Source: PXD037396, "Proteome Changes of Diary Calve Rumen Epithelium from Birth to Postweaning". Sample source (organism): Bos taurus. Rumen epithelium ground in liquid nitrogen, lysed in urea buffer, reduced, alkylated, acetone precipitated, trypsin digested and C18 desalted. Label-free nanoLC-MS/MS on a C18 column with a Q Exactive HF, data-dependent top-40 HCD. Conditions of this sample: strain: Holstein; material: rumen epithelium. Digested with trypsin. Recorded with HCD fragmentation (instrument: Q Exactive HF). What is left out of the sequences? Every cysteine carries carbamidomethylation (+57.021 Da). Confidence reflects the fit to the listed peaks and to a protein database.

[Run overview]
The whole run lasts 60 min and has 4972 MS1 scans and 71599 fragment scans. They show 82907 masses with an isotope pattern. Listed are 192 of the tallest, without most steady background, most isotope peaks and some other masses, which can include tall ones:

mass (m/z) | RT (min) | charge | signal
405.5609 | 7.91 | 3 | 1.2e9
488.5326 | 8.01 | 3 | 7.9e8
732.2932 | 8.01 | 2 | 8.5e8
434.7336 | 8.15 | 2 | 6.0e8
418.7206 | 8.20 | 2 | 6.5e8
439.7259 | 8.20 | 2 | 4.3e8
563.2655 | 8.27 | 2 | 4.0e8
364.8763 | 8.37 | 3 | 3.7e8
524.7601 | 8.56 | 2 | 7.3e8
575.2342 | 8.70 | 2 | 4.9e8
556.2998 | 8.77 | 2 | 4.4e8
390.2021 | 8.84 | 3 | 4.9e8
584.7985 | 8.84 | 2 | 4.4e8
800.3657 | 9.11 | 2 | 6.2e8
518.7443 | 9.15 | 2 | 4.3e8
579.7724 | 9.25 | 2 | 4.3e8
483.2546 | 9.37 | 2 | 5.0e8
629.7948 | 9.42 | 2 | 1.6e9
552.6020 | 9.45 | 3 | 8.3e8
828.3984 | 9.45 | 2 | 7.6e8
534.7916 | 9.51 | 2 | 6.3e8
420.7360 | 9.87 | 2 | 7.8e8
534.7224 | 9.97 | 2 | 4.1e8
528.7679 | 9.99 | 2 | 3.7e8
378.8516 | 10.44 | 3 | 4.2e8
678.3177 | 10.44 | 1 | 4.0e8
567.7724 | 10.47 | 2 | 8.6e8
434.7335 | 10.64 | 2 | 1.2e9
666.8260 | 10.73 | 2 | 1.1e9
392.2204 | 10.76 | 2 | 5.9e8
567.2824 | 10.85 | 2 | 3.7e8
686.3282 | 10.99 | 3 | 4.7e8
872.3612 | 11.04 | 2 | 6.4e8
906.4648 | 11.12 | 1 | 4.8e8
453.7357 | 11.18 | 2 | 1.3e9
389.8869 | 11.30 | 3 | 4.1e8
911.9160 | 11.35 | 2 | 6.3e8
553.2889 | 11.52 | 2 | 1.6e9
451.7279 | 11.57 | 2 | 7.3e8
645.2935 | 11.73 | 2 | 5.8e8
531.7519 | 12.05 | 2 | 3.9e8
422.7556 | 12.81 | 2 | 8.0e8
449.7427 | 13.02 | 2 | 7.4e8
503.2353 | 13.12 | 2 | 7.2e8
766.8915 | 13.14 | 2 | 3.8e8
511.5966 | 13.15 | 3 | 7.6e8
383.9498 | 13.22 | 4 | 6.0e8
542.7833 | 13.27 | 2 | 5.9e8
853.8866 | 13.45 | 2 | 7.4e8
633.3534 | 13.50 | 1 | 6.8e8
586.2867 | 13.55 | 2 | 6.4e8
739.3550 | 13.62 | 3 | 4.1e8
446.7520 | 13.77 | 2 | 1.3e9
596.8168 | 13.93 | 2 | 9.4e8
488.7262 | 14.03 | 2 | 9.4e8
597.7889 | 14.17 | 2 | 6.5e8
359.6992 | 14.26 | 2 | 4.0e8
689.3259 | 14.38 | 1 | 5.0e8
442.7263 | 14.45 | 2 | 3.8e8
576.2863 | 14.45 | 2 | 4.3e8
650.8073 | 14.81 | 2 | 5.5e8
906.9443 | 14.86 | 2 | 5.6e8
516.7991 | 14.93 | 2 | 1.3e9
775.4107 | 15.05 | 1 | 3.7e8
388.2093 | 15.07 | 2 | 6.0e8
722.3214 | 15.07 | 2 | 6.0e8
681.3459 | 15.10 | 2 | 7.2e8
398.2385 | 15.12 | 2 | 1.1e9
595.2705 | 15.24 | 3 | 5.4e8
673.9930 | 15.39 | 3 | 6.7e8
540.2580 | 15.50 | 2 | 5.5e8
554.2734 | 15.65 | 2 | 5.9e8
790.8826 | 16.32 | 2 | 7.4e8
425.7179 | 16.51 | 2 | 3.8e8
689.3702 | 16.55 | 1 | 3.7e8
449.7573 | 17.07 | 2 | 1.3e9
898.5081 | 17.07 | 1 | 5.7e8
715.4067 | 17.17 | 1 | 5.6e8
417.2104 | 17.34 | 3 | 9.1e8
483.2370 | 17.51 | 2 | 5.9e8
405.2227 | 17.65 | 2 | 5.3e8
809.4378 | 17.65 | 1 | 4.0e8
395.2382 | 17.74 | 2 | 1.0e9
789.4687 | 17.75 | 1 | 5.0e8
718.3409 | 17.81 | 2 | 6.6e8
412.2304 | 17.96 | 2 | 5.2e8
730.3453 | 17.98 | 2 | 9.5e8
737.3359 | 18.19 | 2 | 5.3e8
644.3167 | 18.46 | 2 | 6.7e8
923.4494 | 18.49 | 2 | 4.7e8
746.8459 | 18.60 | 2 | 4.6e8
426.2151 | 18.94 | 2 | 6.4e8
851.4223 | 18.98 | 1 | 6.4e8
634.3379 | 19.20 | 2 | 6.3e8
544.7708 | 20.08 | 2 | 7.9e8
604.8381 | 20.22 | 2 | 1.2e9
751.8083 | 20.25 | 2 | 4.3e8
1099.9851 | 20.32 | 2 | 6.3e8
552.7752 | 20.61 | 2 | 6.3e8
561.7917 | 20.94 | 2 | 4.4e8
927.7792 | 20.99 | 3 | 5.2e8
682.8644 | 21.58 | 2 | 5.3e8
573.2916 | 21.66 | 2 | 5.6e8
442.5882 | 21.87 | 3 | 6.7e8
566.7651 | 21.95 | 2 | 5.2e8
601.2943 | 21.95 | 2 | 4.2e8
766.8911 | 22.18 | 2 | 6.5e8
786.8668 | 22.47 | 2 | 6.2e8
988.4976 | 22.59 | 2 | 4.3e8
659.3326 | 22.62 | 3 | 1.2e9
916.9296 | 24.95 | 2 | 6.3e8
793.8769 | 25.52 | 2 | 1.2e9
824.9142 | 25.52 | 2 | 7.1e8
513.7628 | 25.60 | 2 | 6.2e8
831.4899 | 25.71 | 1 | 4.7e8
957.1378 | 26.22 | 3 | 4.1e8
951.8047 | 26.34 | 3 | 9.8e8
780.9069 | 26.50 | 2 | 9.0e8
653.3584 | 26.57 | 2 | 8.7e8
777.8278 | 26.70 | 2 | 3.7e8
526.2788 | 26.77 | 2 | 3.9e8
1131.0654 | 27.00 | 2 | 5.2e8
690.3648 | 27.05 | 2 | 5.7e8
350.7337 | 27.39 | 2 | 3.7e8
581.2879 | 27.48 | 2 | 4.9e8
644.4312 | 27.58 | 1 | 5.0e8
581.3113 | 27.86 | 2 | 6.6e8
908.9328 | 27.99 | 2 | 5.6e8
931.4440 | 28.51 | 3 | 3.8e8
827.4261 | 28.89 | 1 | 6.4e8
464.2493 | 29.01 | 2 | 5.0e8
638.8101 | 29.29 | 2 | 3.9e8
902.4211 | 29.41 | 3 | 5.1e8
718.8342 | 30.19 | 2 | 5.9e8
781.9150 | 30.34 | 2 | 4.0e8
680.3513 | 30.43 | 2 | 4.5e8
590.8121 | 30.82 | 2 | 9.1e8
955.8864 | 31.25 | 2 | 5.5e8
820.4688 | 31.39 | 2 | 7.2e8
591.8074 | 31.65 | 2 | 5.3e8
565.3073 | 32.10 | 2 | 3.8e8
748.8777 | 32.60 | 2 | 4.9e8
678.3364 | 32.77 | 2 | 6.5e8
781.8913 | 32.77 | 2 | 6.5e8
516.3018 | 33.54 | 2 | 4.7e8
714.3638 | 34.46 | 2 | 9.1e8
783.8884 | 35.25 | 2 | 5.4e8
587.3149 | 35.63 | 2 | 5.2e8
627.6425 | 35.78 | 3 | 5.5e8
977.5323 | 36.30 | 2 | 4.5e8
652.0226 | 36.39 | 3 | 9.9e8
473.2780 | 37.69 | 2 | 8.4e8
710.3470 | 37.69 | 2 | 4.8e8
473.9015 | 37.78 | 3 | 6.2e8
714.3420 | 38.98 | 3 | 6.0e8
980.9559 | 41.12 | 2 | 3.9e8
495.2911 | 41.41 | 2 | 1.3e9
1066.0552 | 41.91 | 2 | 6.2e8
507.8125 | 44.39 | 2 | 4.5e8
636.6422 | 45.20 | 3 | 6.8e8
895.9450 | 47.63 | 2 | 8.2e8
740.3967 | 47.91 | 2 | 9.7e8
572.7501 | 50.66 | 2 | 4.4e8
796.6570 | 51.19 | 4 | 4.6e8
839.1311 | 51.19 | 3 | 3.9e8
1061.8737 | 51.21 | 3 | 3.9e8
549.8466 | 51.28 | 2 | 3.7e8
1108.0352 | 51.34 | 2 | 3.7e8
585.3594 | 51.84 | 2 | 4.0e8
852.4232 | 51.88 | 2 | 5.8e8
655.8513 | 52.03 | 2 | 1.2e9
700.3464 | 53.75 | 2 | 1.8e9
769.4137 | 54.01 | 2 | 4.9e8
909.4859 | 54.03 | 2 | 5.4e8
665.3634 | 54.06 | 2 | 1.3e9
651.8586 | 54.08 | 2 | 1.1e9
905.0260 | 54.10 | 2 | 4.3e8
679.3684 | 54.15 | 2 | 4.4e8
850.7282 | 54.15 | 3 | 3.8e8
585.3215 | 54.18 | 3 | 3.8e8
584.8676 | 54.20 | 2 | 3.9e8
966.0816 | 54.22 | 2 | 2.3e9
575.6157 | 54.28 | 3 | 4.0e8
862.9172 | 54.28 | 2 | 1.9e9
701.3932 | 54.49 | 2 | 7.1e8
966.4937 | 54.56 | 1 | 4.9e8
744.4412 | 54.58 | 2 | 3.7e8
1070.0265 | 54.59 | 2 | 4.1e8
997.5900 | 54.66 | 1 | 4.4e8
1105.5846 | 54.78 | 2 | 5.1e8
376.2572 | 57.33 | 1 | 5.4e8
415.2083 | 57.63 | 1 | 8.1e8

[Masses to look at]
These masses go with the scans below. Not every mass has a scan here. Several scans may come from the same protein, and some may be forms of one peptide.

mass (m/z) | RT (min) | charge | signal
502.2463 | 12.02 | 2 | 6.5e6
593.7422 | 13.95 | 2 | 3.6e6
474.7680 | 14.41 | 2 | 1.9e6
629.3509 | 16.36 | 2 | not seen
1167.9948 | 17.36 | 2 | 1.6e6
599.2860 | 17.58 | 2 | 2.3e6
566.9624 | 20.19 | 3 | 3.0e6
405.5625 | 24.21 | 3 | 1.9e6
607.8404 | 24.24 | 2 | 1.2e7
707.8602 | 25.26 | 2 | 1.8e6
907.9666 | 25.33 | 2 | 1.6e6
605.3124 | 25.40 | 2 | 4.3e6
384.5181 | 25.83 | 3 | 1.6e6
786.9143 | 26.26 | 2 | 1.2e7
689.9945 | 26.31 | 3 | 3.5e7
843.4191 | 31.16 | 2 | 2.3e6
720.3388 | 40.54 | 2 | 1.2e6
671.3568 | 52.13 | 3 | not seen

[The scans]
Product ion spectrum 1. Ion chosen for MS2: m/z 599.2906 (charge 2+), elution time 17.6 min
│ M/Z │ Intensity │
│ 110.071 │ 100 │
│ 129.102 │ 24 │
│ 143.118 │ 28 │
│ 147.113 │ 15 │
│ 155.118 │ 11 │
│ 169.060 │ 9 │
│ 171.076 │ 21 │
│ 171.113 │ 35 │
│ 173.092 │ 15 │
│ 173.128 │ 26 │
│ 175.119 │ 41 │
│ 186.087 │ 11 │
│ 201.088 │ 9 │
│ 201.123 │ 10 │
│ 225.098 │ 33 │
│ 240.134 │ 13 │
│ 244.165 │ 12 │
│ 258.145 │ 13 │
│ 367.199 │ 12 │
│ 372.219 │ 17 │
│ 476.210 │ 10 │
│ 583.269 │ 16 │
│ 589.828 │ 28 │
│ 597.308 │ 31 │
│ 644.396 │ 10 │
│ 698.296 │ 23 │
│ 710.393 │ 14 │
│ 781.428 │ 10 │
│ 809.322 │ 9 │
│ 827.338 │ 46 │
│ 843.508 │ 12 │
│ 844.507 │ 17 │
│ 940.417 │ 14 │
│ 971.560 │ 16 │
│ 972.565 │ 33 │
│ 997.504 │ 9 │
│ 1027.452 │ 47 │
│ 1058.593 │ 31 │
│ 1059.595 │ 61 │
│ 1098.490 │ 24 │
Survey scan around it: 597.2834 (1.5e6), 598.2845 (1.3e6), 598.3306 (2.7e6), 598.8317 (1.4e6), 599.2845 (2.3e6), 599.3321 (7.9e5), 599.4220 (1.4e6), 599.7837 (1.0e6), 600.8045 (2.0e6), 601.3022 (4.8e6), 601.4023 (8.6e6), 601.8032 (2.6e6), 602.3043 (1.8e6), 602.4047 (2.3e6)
Ions assigned: y9 = 1027.452 | y7 = 827.338 | b2 = 171.113 | a2 = 143.118 | y1-H2O = 129.102 | y10 = 1098.490 | y6 = 698.296 | y5 = 583.269 | y1 = 147.113 | y8 = 940.417 | b3-H2O = 240.134 | b3 = 258.145 | y3 = 367.199 | y7-H2O = 809.322
Plausible peptides:
- VASLEDSEGYK [fairly confident]
Source protein: Cytoskeleton associated protein 4 (CKAP4, F1ME65)

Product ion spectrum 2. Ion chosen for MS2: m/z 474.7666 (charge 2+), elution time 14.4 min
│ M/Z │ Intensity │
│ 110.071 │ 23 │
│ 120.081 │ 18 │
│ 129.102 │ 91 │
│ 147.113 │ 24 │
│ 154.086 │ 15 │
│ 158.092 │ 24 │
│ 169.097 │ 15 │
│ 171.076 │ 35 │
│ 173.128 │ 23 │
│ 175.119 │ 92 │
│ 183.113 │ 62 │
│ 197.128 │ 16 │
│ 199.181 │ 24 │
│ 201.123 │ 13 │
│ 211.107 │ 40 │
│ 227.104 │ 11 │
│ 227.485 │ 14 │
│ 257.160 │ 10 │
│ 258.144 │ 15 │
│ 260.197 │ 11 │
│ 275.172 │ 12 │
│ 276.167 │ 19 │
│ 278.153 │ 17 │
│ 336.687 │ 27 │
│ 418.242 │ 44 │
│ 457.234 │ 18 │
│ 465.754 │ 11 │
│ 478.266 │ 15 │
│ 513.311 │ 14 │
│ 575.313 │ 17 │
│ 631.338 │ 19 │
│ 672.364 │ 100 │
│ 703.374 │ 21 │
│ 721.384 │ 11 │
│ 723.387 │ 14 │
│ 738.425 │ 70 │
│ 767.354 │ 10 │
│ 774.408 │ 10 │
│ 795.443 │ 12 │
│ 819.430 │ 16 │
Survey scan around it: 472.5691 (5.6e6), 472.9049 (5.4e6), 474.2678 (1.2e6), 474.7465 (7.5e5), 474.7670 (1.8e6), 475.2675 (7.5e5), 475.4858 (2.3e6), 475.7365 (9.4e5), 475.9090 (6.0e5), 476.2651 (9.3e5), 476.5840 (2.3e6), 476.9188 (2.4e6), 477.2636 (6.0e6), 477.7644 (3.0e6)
Ions assigned: -
Plausible peptides: unassigned

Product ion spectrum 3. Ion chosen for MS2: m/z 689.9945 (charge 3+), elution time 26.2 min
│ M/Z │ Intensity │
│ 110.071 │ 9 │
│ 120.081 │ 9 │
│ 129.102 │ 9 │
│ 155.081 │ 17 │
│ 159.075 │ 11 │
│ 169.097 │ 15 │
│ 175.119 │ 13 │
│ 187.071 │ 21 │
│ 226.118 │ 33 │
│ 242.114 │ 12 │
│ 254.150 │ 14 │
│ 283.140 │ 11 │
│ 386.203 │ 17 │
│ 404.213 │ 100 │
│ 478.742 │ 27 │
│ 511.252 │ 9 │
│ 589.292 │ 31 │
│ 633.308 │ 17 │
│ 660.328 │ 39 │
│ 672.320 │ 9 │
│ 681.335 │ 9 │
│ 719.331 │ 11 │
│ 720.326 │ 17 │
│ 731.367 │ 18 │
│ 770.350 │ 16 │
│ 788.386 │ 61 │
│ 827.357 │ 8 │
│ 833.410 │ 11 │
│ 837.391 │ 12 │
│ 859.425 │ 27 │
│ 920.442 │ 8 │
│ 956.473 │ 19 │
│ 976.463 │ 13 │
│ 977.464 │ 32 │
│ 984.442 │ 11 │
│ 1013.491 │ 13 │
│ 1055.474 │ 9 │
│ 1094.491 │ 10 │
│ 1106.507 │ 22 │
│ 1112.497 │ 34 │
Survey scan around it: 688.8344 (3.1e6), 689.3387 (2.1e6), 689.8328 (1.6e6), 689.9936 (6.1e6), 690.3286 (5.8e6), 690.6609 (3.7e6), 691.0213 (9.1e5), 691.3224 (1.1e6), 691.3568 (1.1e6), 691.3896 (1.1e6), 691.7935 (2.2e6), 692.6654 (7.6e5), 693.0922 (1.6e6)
Ions assigned: y10++ = 589.292 | b2 = 187.071 | y5 = 633.308 | y12++ = 720.326 | y16++ = 976.463 | y1 = 175.119 | a2 = 159.075 | F immonium = 120.081
Plausible peptides:
- DARERDFTSLENTVEER as its M+1 isotope [tentative]
Source protein: Cytoskeleton associated protein 4 (CKAP4, F1ME65), if the peptide is right

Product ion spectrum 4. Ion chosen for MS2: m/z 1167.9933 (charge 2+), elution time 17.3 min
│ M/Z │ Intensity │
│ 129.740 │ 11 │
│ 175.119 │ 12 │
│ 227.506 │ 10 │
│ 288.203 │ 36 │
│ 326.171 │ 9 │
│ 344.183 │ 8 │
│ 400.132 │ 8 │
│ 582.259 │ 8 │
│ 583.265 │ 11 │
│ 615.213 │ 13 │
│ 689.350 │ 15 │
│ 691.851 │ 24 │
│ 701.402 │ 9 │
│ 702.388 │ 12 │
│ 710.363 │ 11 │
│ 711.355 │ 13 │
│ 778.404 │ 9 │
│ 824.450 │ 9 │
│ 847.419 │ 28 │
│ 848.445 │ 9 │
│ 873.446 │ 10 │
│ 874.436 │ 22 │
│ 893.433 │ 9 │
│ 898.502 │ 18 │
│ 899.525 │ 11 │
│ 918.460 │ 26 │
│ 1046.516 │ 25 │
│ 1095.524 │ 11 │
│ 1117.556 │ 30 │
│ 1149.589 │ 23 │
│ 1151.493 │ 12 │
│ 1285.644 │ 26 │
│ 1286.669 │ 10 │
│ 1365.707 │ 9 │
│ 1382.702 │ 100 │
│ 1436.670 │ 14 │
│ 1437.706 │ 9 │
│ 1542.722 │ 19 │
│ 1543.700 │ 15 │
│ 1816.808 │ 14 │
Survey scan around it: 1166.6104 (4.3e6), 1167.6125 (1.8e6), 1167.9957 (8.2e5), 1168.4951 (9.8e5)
Ions assigned: y14 = 1382.702 | y2 = 288.203 | y11 = 1117.556 | y8 = 847.419 | y13 = 1285.644 | y9 = 918.460 | y10 = 1046.516 | y14++ = 691.851 | y15 = 1542.722 | y6 = 689.350 | y18 = 1816.808 | b6-H2O = 615.213 | y1 = 175.119 | b3-H2O = 400.132
Plausible peptides:
- EQCTGGCCPPAAQAGTGQTDIR [confident]
Source protein: Tenascin XB (TNXB, A0AAA9RSG2)

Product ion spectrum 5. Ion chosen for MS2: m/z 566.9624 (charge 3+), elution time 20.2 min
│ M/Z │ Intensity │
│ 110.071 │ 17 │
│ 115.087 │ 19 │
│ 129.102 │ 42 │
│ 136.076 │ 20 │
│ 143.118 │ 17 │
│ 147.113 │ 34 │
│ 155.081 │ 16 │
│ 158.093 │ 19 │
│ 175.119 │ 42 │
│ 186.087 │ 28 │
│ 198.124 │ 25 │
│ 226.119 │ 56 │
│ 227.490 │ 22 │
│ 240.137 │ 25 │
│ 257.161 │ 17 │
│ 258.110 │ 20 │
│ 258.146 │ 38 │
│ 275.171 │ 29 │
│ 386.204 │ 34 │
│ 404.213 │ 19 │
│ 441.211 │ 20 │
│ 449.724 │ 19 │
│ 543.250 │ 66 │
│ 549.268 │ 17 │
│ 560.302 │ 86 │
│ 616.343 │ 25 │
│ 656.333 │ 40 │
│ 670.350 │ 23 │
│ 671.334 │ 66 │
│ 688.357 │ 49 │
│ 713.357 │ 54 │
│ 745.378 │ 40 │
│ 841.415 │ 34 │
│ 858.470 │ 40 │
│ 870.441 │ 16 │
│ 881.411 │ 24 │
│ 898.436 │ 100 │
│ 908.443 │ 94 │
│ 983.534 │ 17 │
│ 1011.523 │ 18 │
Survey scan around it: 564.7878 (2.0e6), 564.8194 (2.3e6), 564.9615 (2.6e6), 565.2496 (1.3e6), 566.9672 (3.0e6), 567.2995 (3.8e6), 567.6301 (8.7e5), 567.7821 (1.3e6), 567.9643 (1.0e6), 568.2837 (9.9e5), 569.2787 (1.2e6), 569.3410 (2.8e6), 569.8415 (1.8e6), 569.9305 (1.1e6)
Ions assigned: b8 = 898.436 | y5 = 560.302 | y6-NH3 = 671.334 | b4 = 543.250 | b6 = 713.357 | y6 = 688.357 | y1-H2O = 129.102 | b5 = 656.333 | y8 = 858.470 | y2-NH3 = 258.146 | y3-H2O = 386.204 | y1 = 147.113 | b7 = 841.415 | y2 = 275.171 | int(GQ) = 186.087 | b8-NH3 = 881.411 | y6-H2O = 670.350 | int(EQ) = 258.110 | b8-NH3++ = 441.211 | int(GQ-CO) = 158.093 | b8++ = 449.724 | y3 = 404.213 | b9 = 1011.523 | y2-H2O = 257.161 | a8 = 870.441
Plausible peptides:
- QREELGQGLQGVEQK [confident]
Source protein: Cytoskeleton associated protein 4 (CKAP4, F1ME65)

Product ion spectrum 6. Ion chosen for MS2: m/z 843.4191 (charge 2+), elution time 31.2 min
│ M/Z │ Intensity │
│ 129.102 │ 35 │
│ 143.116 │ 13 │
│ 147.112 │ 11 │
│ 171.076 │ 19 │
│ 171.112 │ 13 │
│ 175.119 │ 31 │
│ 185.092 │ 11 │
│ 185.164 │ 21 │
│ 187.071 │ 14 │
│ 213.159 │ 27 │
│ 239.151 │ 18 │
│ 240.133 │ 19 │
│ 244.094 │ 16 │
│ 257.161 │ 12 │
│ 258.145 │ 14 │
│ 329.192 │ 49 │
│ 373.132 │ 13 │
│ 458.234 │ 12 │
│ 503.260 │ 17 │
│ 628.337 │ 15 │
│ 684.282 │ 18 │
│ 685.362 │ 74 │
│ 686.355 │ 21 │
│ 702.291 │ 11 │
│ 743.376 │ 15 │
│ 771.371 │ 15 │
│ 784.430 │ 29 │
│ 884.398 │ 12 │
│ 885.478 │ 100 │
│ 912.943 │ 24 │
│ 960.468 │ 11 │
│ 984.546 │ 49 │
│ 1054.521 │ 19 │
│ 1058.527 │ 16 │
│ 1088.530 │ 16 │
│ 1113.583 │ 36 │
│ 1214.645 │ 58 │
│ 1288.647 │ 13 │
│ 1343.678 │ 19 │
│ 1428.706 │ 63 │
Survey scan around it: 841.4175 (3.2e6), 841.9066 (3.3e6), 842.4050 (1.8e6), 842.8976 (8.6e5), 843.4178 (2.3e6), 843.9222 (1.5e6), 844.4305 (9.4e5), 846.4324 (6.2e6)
Ions assigned: y9 = 885.478 | y7 = 685.362 | y12 = 1214.645 | y10 = 984.546 | y3 = 329.192 | y11 = 1113.583 | a2 = 129.102 | y1 = 175.119 | y8 = 784.430 | y13 = 1343.678 | int(TVG-H2O) = 240.133 | b7-H2O = 684.282 | int(GGE) = 244.094 | y6 = 628.337 | int(GE) = 187.071 | int(TVG) = 258.145 | int(GL) = 171.112 | int(GL-CO) = 143.116 | int(GGEE) = 373.132 | y4 = 458.234 | b9-H2O = 884.398 | b7 = 702.291
Plausible peptides:
- VGGEETEVTVGGLEPGR [confident]
Source protein: a variant or close relative of Tenascin XB (TNXB, A0AAA9RSG2)

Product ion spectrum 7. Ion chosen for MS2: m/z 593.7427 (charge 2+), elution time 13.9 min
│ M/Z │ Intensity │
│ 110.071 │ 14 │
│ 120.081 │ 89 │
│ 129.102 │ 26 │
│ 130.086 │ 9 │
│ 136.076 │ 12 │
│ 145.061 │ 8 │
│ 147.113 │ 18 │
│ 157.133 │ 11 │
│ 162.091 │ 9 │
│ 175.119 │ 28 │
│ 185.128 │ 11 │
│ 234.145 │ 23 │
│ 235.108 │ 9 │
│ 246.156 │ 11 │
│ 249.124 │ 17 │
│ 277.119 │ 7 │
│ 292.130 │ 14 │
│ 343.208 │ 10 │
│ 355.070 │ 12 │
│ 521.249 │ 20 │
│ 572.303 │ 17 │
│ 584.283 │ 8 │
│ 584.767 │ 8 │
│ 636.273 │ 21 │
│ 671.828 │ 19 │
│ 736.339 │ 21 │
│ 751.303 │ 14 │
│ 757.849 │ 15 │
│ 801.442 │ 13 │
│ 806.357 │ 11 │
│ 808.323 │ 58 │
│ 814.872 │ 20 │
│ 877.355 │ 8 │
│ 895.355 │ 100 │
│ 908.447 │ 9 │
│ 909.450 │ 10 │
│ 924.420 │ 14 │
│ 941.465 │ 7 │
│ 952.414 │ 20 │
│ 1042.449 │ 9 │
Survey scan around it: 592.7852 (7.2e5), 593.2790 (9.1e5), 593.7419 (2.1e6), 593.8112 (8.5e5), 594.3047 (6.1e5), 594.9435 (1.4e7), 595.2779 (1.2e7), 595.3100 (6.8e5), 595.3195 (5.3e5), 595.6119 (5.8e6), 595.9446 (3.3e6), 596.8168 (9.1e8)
Ions assigned: y8 = 895.355 | F immonium = 120.081 | y7 = 808.323 | y1 = 175.119 | y5 = 636.273 | y4 = 521.249 | y6 = 751.303 | b3 = 292.130 | y3-H2O = 343.208 | int(FS) = 235.108 | b2 = 145.061
Plausible peptides:
- SGFSGDDCSVR [confident]
Source protein: Tenascin XB (TNXB, A0AAA9RSG2)

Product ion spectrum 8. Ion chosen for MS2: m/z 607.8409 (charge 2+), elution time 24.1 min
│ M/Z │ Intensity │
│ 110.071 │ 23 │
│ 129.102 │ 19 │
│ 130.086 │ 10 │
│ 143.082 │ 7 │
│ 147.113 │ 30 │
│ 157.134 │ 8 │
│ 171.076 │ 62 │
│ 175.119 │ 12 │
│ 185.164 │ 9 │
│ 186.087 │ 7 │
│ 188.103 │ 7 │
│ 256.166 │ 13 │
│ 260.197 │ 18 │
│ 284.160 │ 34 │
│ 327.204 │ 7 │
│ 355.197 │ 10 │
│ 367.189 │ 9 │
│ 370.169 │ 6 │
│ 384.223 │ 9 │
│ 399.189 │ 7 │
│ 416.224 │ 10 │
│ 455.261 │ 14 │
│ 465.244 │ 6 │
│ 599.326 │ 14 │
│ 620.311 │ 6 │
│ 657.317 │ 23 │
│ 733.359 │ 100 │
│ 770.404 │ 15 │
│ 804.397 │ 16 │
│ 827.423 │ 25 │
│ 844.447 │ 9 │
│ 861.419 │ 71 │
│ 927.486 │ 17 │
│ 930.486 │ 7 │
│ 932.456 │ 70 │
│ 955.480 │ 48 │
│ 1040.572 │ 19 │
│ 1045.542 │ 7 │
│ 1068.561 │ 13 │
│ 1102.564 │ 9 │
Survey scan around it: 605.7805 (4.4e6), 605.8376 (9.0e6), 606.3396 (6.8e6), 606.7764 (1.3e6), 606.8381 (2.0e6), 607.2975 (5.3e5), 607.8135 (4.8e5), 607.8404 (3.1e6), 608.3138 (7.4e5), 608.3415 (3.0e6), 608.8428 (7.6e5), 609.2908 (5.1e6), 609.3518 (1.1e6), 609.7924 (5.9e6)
Ions assigned: b8 = 955.480 | y1 = 147.113 | b7 = 827.423 | b5 = 657.317 | y1-H2O = 129.102 | y9-H2O = 1040.572 | y2 = 260.197 | y8-H2O = 927.486 | b6 = 770.404 | precursor-NH3++ = 599.326 | b9 = 1068.561 | y1-NH3 = 130.086
Plausible peptides:
- RLEEELGQLK [confident]
Source protein: Cytoskeleton associated protein 4 (CKAP4, F1ME65)

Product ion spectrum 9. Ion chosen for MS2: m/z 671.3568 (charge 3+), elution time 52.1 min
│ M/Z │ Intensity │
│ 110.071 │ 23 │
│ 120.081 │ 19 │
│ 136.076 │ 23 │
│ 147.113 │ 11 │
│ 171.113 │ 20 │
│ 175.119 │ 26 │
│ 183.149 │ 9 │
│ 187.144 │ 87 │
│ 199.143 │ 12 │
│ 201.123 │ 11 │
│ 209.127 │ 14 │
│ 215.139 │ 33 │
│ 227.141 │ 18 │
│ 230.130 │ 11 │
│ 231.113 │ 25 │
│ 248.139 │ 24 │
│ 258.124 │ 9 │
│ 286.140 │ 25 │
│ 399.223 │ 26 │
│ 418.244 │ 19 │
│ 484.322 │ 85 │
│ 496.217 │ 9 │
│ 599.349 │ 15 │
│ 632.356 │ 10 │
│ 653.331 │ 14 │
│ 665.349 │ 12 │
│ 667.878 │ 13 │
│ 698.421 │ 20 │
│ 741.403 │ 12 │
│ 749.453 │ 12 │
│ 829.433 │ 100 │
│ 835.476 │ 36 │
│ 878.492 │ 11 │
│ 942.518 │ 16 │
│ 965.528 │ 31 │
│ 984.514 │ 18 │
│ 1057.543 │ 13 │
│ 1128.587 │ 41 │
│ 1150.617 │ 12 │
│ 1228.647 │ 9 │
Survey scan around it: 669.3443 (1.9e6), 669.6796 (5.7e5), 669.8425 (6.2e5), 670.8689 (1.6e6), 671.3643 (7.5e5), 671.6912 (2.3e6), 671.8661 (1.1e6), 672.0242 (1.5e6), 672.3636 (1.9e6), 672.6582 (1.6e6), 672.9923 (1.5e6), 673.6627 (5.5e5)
Ions assigned: y4 = 484.322 | y7 = 835.476 | y1 = 175.119 | a2 = 248.139 | H immonium = 110.071 | y6 = 698.421 | y7++ = 418.244 | F immonium = 120.081 | y17++ = 942.518 | y5 = 599.349 | y12++ = 667.878 | y13++ = 741.403 | precursor-H2O+++ = 665.349 | y10 = 1150.617 | y11++ = 632.356 | b2-H2O = 258.124
Plausible peptides:
- QFGPTFALDTVHVDPVIR [confident]
Source protein: NLR family member X1 (NLRX1, A7MB19)

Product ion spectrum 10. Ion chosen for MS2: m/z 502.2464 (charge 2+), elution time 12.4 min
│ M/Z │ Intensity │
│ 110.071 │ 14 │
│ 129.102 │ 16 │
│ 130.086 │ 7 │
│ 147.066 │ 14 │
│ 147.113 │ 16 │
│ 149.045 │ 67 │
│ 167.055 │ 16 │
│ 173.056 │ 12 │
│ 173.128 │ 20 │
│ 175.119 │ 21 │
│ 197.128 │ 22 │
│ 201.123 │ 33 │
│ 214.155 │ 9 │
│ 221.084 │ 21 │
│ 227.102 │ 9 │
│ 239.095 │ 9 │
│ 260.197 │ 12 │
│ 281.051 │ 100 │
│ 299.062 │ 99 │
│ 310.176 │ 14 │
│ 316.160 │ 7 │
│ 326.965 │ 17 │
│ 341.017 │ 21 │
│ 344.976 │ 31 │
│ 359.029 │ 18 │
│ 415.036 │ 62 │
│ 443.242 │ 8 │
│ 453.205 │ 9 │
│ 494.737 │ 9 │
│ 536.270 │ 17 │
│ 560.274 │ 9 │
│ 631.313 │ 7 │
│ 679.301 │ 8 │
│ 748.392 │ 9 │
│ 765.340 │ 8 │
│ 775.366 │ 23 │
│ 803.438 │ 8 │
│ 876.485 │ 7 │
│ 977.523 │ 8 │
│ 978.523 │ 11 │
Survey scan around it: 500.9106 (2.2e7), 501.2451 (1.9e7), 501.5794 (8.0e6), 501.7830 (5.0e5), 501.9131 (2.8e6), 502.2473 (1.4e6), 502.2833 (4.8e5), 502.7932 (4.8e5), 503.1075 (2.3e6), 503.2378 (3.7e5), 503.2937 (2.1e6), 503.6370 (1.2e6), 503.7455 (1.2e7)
Ions assigned: a2 = 201.123 | y9 = 775.366 | y1 = 175.119 | y6 = 560.274 | y7 = 631.313 | y7++ = 316.160
Plausible peptides:
- DLGSAAEGGAR [fairly confident]
Source protein: NLR family member X1 (NLRX1, A7MB19)

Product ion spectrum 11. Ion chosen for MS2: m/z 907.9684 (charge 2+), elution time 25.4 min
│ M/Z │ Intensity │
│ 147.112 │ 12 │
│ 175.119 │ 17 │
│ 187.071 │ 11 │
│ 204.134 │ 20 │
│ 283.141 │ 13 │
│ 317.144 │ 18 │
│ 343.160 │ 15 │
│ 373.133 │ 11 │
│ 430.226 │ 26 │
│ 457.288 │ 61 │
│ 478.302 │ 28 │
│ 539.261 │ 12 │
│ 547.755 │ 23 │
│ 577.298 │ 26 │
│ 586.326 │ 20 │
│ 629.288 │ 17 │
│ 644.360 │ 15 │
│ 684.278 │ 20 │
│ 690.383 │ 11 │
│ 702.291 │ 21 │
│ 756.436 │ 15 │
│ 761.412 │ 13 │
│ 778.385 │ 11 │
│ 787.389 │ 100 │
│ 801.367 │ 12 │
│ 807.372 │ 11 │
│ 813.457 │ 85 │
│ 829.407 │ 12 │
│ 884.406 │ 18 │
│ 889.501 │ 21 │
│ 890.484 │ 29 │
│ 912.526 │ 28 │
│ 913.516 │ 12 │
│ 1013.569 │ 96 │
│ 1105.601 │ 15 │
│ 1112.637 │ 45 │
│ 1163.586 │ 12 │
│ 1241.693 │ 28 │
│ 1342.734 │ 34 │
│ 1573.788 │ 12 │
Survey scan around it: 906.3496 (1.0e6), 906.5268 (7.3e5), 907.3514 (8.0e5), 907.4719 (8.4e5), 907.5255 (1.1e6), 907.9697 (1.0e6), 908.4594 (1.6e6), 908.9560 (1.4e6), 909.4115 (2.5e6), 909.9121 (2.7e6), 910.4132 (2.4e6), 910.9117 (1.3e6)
Ions assigned: y10 = 1013.569 | y8 = 813.457 | y4 = 457.288 | y11 = 1112.637 | y13 = 1342.734 | y9 = 912.526 | y12 = 1241.693 | b7 = 702.291 | y5 = 586.326 | b7-H2O = 684.278 | b9-H2O = 884.406 | b4 = 343.160 | y7 = 756.436 | y16++ = 829.407 | y1 = 147.112 | b8 = 801.367 | int(GE) = 187.071 | int(GGEE) = 373.133
Plausible peptides:
- VGGEETEVTVGGLEPGRK as its M+1 isotope [confident]
Source protein: a variant or close relative of Tenascin XB (TNXB, A0AAA9RSG2)

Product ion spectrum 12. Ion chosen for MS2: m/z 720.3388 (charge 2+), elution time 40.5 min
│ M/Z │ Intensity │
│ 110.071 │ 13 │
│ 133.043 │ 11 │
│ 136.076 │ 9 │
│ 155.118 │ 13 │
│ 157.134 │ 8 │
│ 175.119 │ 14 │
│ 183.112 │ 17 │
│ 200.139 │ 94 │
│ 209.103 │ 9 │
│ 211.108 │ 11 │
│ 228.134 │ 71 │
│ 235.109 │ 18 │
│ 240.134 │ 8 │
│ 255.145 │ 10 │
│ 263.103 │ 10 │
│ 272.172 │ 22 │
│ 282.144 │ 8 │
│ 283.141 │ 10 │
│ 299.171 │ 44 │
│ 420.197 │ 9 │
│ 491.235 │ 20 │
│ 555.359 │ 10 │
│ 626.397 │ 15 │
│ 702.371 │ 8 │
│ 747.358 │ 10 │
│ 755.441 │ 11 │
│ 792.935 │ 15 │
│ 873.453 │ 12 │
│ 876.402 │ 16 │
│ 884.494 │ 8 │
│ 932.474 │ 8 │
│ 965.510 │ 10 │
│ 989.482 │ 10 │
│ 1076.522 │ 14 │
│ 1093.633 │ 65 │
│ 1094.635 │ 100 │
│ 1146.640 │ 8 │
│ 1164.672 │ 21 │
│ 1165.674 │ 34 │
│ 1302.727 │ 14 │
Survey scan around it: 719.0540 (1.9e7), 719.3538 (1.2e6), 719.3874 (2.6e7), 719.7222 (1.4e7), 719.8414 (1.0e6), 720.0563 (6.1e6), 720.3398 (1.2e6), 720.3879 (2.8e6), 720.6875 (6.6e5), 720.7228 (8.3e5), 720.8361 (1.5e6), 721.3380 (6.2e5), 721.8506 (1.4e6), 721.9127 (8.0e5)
Ions assigned: a2 = 235.109 | y7 = 876.402 | y1 = 175.119 | y9 = 1076.522 | y8 = 989.482 | y6 = 747.358 | b2 = 263.103
Plausible peptides:
- DFTSLENTVEER [fairly confident]
Source protein: Cytoskeleton associated protein 4 (CKAP4, F1ME65)

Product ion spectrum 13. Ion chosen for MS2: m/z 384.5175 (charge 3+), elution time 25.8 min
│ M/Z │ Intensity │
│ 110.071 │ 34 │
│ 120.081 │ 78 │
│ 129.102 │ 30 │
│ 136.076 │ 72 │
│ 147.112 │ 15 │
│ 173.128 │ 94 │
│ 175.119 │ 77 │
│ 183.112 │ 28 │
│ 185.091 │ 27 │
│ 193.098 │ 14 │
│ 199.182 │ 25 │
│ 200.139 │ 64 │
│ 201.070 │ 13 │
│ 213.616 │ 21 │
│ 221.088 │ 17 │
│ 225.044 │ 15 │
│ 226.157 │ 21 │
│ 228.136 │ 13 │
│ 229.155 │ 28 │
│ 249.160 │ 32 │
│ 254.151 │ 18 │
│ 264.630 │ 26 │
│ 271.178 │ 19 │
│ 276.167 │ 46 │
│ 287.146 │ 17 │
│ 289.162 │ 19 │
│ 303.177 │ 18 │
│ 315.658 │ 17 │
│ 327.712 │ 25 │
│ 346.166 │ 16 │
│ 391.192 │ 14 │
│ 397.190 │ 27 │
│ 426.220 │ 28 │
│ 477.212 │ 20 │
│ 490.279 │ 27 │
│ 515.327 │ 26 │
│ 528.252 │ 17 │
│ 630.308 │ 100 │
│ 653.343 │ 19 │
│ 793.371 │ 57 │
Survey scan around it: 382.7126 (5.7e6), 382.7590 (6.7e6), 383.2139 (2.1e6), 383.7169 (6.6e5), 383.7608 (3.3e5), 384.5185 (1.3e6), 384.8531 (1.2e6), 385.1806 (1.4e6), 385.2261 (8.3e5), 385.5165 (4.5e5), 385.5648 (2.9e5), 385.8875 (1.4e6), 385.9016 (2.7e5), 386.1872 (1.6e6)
Ions assigned: y5 = 630.308 | F immonium = 120.081 | y1 = 175.119 | Y immonium = 136.076 | int(NL-CO) = 200.139 | y6 = 793.371 | H immonium = 110.071 | y3 = 426.220 | y6++ = 397.190 | y3++ = 213.616 | y2 = 289.162 | y4++ = 287.146 | y5++ = 315.658 | int(NL) = 228.136
Plausible peptides:
- MNLYGFHNR [confident]
Source protein: a variant or close relative of Tenascin XB (TNXB, A0AAA9RSG2)

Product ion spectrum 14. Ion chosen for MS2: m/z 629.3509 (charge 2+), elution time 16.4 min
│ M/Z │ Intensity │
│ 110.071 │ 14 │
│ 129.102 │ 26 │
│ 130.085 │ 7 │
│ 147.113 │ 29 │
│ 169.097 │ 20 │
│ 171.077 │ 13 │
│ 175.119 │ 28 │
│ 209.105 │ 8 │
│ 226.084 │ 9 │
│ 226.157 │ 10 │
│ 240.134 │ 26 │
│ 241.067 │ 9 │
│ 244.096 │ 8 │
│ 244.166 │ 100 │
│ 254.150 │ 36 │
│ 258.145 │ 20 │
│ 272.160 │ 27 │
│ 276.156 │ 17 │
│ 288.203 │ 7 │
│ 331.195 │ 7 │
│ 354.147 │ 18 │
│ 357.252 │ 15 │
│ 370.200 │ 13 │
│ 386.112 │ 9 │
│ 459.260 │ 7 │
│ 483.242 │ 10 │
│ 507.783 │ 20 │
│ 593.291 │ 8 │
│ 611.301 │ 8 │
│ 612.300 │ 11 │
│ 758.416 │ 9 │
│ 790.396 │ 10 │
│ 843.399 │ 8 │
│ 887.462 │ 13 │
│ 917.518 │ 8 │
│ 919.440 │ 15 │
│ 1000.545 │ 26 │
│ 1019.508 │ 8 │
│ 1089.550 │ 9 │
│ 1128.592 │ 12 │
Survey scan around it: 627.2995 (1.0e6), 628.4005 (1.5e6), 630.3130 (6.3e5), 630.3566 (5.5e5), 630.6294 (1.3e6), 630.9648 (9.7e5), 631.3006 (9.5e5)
Ions assigned: y1 = 175.119 | b2-NH3 = 240.134 | y9 = 1000.545 | y8 = 887.462 | y10 = 1128.592 | y7 = 758.416 | y2 = 288.203
Plausible peptides:
- KQLEAEAQALR as its M+1 isotope [confident]
Source protein: Pre-B-cell leukemia transcription factor-interacting protein 1 (PBXIP1, A6QLY7)

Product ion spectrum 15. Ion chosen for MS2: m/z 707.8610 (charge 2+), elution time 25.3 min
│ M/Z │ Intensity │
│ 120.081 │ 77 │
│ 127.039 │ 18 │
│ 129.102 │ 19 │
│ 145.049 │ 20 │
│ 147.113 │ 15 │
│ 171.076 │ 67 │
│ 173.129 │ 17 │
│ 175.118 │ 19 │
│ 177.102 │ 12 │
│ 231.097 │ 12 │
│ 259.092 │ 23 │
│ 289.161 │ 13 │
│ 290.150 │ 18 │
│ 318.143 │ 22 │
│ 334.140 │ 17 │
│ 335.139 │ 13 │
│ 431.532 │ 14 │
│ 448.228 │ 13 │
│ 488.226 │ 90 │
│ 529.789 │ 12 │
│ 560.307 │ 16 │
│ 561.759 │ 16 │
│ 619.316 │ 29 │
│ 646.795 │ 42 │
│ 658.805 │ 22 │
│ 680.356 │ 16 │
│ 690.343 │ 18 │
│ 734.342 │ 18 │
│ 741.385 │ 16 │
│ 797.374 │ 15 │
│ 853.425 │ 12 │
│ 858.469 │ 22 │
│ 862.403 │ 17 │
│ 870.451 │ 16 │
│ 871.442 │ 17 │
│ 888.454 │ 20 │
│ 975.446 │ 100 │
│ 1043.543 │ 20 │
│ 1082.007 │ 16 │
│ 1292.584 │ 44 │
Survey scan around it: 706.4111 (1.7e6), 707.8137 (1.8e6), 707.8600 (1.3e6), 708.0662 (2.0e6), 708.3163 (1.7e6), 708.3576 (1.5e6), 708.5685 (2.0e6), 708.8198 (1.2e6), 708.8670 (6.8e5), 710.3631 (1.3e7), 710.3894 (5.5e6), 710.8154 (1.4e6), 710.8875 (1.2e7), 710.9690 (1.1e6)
Compared with scan 5, this peptide measures about 284.16 Da lighter. Shared peaks include that scan's y1, y5 and y8. Moved by the same mass: that scan's b4 to 259.092 (b2 here).
Ions assigned: b2 = 259.092 | y8 = 858.469 | y10 = 1043.543 | y1-H2O = 129.102 | y5 = 560.307 | y1 = 147.113 | a2 = 231.097
Plausible peptides:
- EELGQGLQGVEQK [fairly confident]
Source protein: Cytoskeleton associated protein 4 (CKAP4, F1ME65)

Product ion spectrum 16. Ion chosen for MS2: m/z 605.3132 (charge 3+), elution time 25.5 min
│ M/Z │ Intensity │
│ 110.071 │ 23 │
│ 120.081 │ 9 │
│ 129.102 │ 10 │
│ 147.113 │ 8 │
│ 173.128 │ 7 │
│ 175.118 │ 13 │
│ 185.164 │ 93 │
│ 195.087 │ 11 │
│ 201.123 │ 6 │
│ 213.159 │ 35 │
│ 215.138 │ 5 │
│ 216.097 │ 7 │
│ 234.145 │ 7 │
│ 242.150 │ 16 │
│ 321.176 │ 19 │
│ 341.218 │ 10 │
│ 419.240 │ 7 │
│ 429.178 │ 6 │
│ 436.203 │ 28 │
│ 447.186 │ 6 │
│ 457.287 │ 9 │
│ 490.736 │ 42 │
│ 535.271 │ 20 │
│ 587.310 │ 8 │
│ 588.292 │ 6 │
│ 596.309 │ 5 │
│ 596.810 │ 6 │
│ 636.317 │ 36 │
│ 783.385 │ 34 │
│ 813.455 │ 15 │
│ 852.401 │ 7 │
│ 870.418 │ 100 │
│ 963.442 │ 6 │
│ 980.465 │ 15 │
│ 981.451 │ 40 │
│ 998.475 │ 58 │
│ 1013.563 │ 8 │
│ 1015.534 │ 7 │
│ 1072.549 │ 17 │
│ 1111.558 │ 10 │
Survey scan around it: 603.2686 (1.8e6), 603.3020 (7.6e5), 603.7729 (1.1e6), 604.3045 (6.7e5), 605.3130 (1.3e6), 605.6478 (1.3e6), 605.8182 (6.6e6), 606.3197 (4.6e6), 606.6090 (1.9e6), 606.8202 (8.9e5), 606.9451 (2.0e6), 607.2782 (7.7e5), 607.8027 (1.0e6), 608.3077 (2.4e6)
Compared with scan 6, this peptide measures about 128.09 Da heavier. Moved by the same mass: that scan's y3 to 457.287 (y4 here), y7 to 813.455 (y8 here), y9 to 1013.563 (y10 here).
Ions assigned: y8 = 813.455 | a2 = 129.102 | y4 = 457.287 | y1 = 147.113 | y10 = 1013.563
Plausible peptides:
- VGGEETEVTVGGLEPGRK [tentative]
Source protein: a variant or close relative of Tenascin XB (TNXB, A0AAA9RSG2), if the peptide is right

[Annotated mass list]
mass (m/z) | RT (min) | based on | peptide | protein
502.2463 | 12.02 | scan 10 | DLGSAAEGGAR | NLRX1
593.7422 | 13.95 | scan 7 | SGFSGDDCSVR | TNXB
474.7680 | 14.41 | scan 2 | not assigned | -
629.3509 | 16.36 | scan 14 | KQLEAEAQALR as its M+1 isotope | PBXIP1
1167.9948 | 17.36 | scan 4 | EQCTGGCCPPAAQAGTGQTDIR | TNXB
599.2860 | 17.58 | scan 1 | VASLEDSEGYK | CKAP4
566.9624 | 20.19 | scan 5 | QREELGQGLQGVEQK | CKAP4
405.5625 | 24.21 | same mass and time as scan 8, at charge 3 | RLEEELGQLK | CKAP4
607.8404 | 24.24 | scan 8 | RLEEELGQLK | CKAP4
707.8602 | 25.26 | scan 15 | EELGQGLQGVEQK | CKAP4
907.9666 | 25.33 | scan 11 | VGGEETEVTVGGLEPGRK as its M+1 isotope | a variant or close relative of TNXB
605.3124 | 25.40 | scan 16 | VGGEETEVTVGGLEPGRK (uncertain) | a variant or close relative of TNXB, if the peptide is right
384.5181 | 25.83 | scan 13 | MNLYGFHNR | a variant or close relative of TNXB
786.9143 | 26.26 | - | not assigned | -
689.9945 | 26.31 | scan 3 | DARERDFTSLENTVEER as its M+1 isotope (uncertain) | CKAP4, if the peptide is right
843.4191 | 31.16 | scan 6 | VGGEETEVTVGGLEPGR | a variant or close relative of TNXB
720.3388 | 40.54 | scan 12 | DFTSLENTVEER | CKAP4
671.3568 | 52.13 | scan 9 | QFGPTFALDTVHVDPVIR | NLRX1

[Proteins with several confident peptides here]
- Scans 1, 5, 8, 12 and 15: 5 peptides of Cytoskeleton associated protein 4 (CKAP4, F1ME65). These scans cover residues 137-151, 219-230, 263-273 and 362-371 of its 589 residues. Scan 3 may belong here too.
- Scans 4, 6, 7, 11 and 13: 5 peptides of Tenascin XB (TNXB, A0AAA9RSG2) or of its close relatives. Scan 16 may belong here too.
- Scans 9 and 10: 2 peptides of NLR family member X1 (NLRX1, A7MB19). These scans cover residues 99-116 and 883-893 of its 973 residues.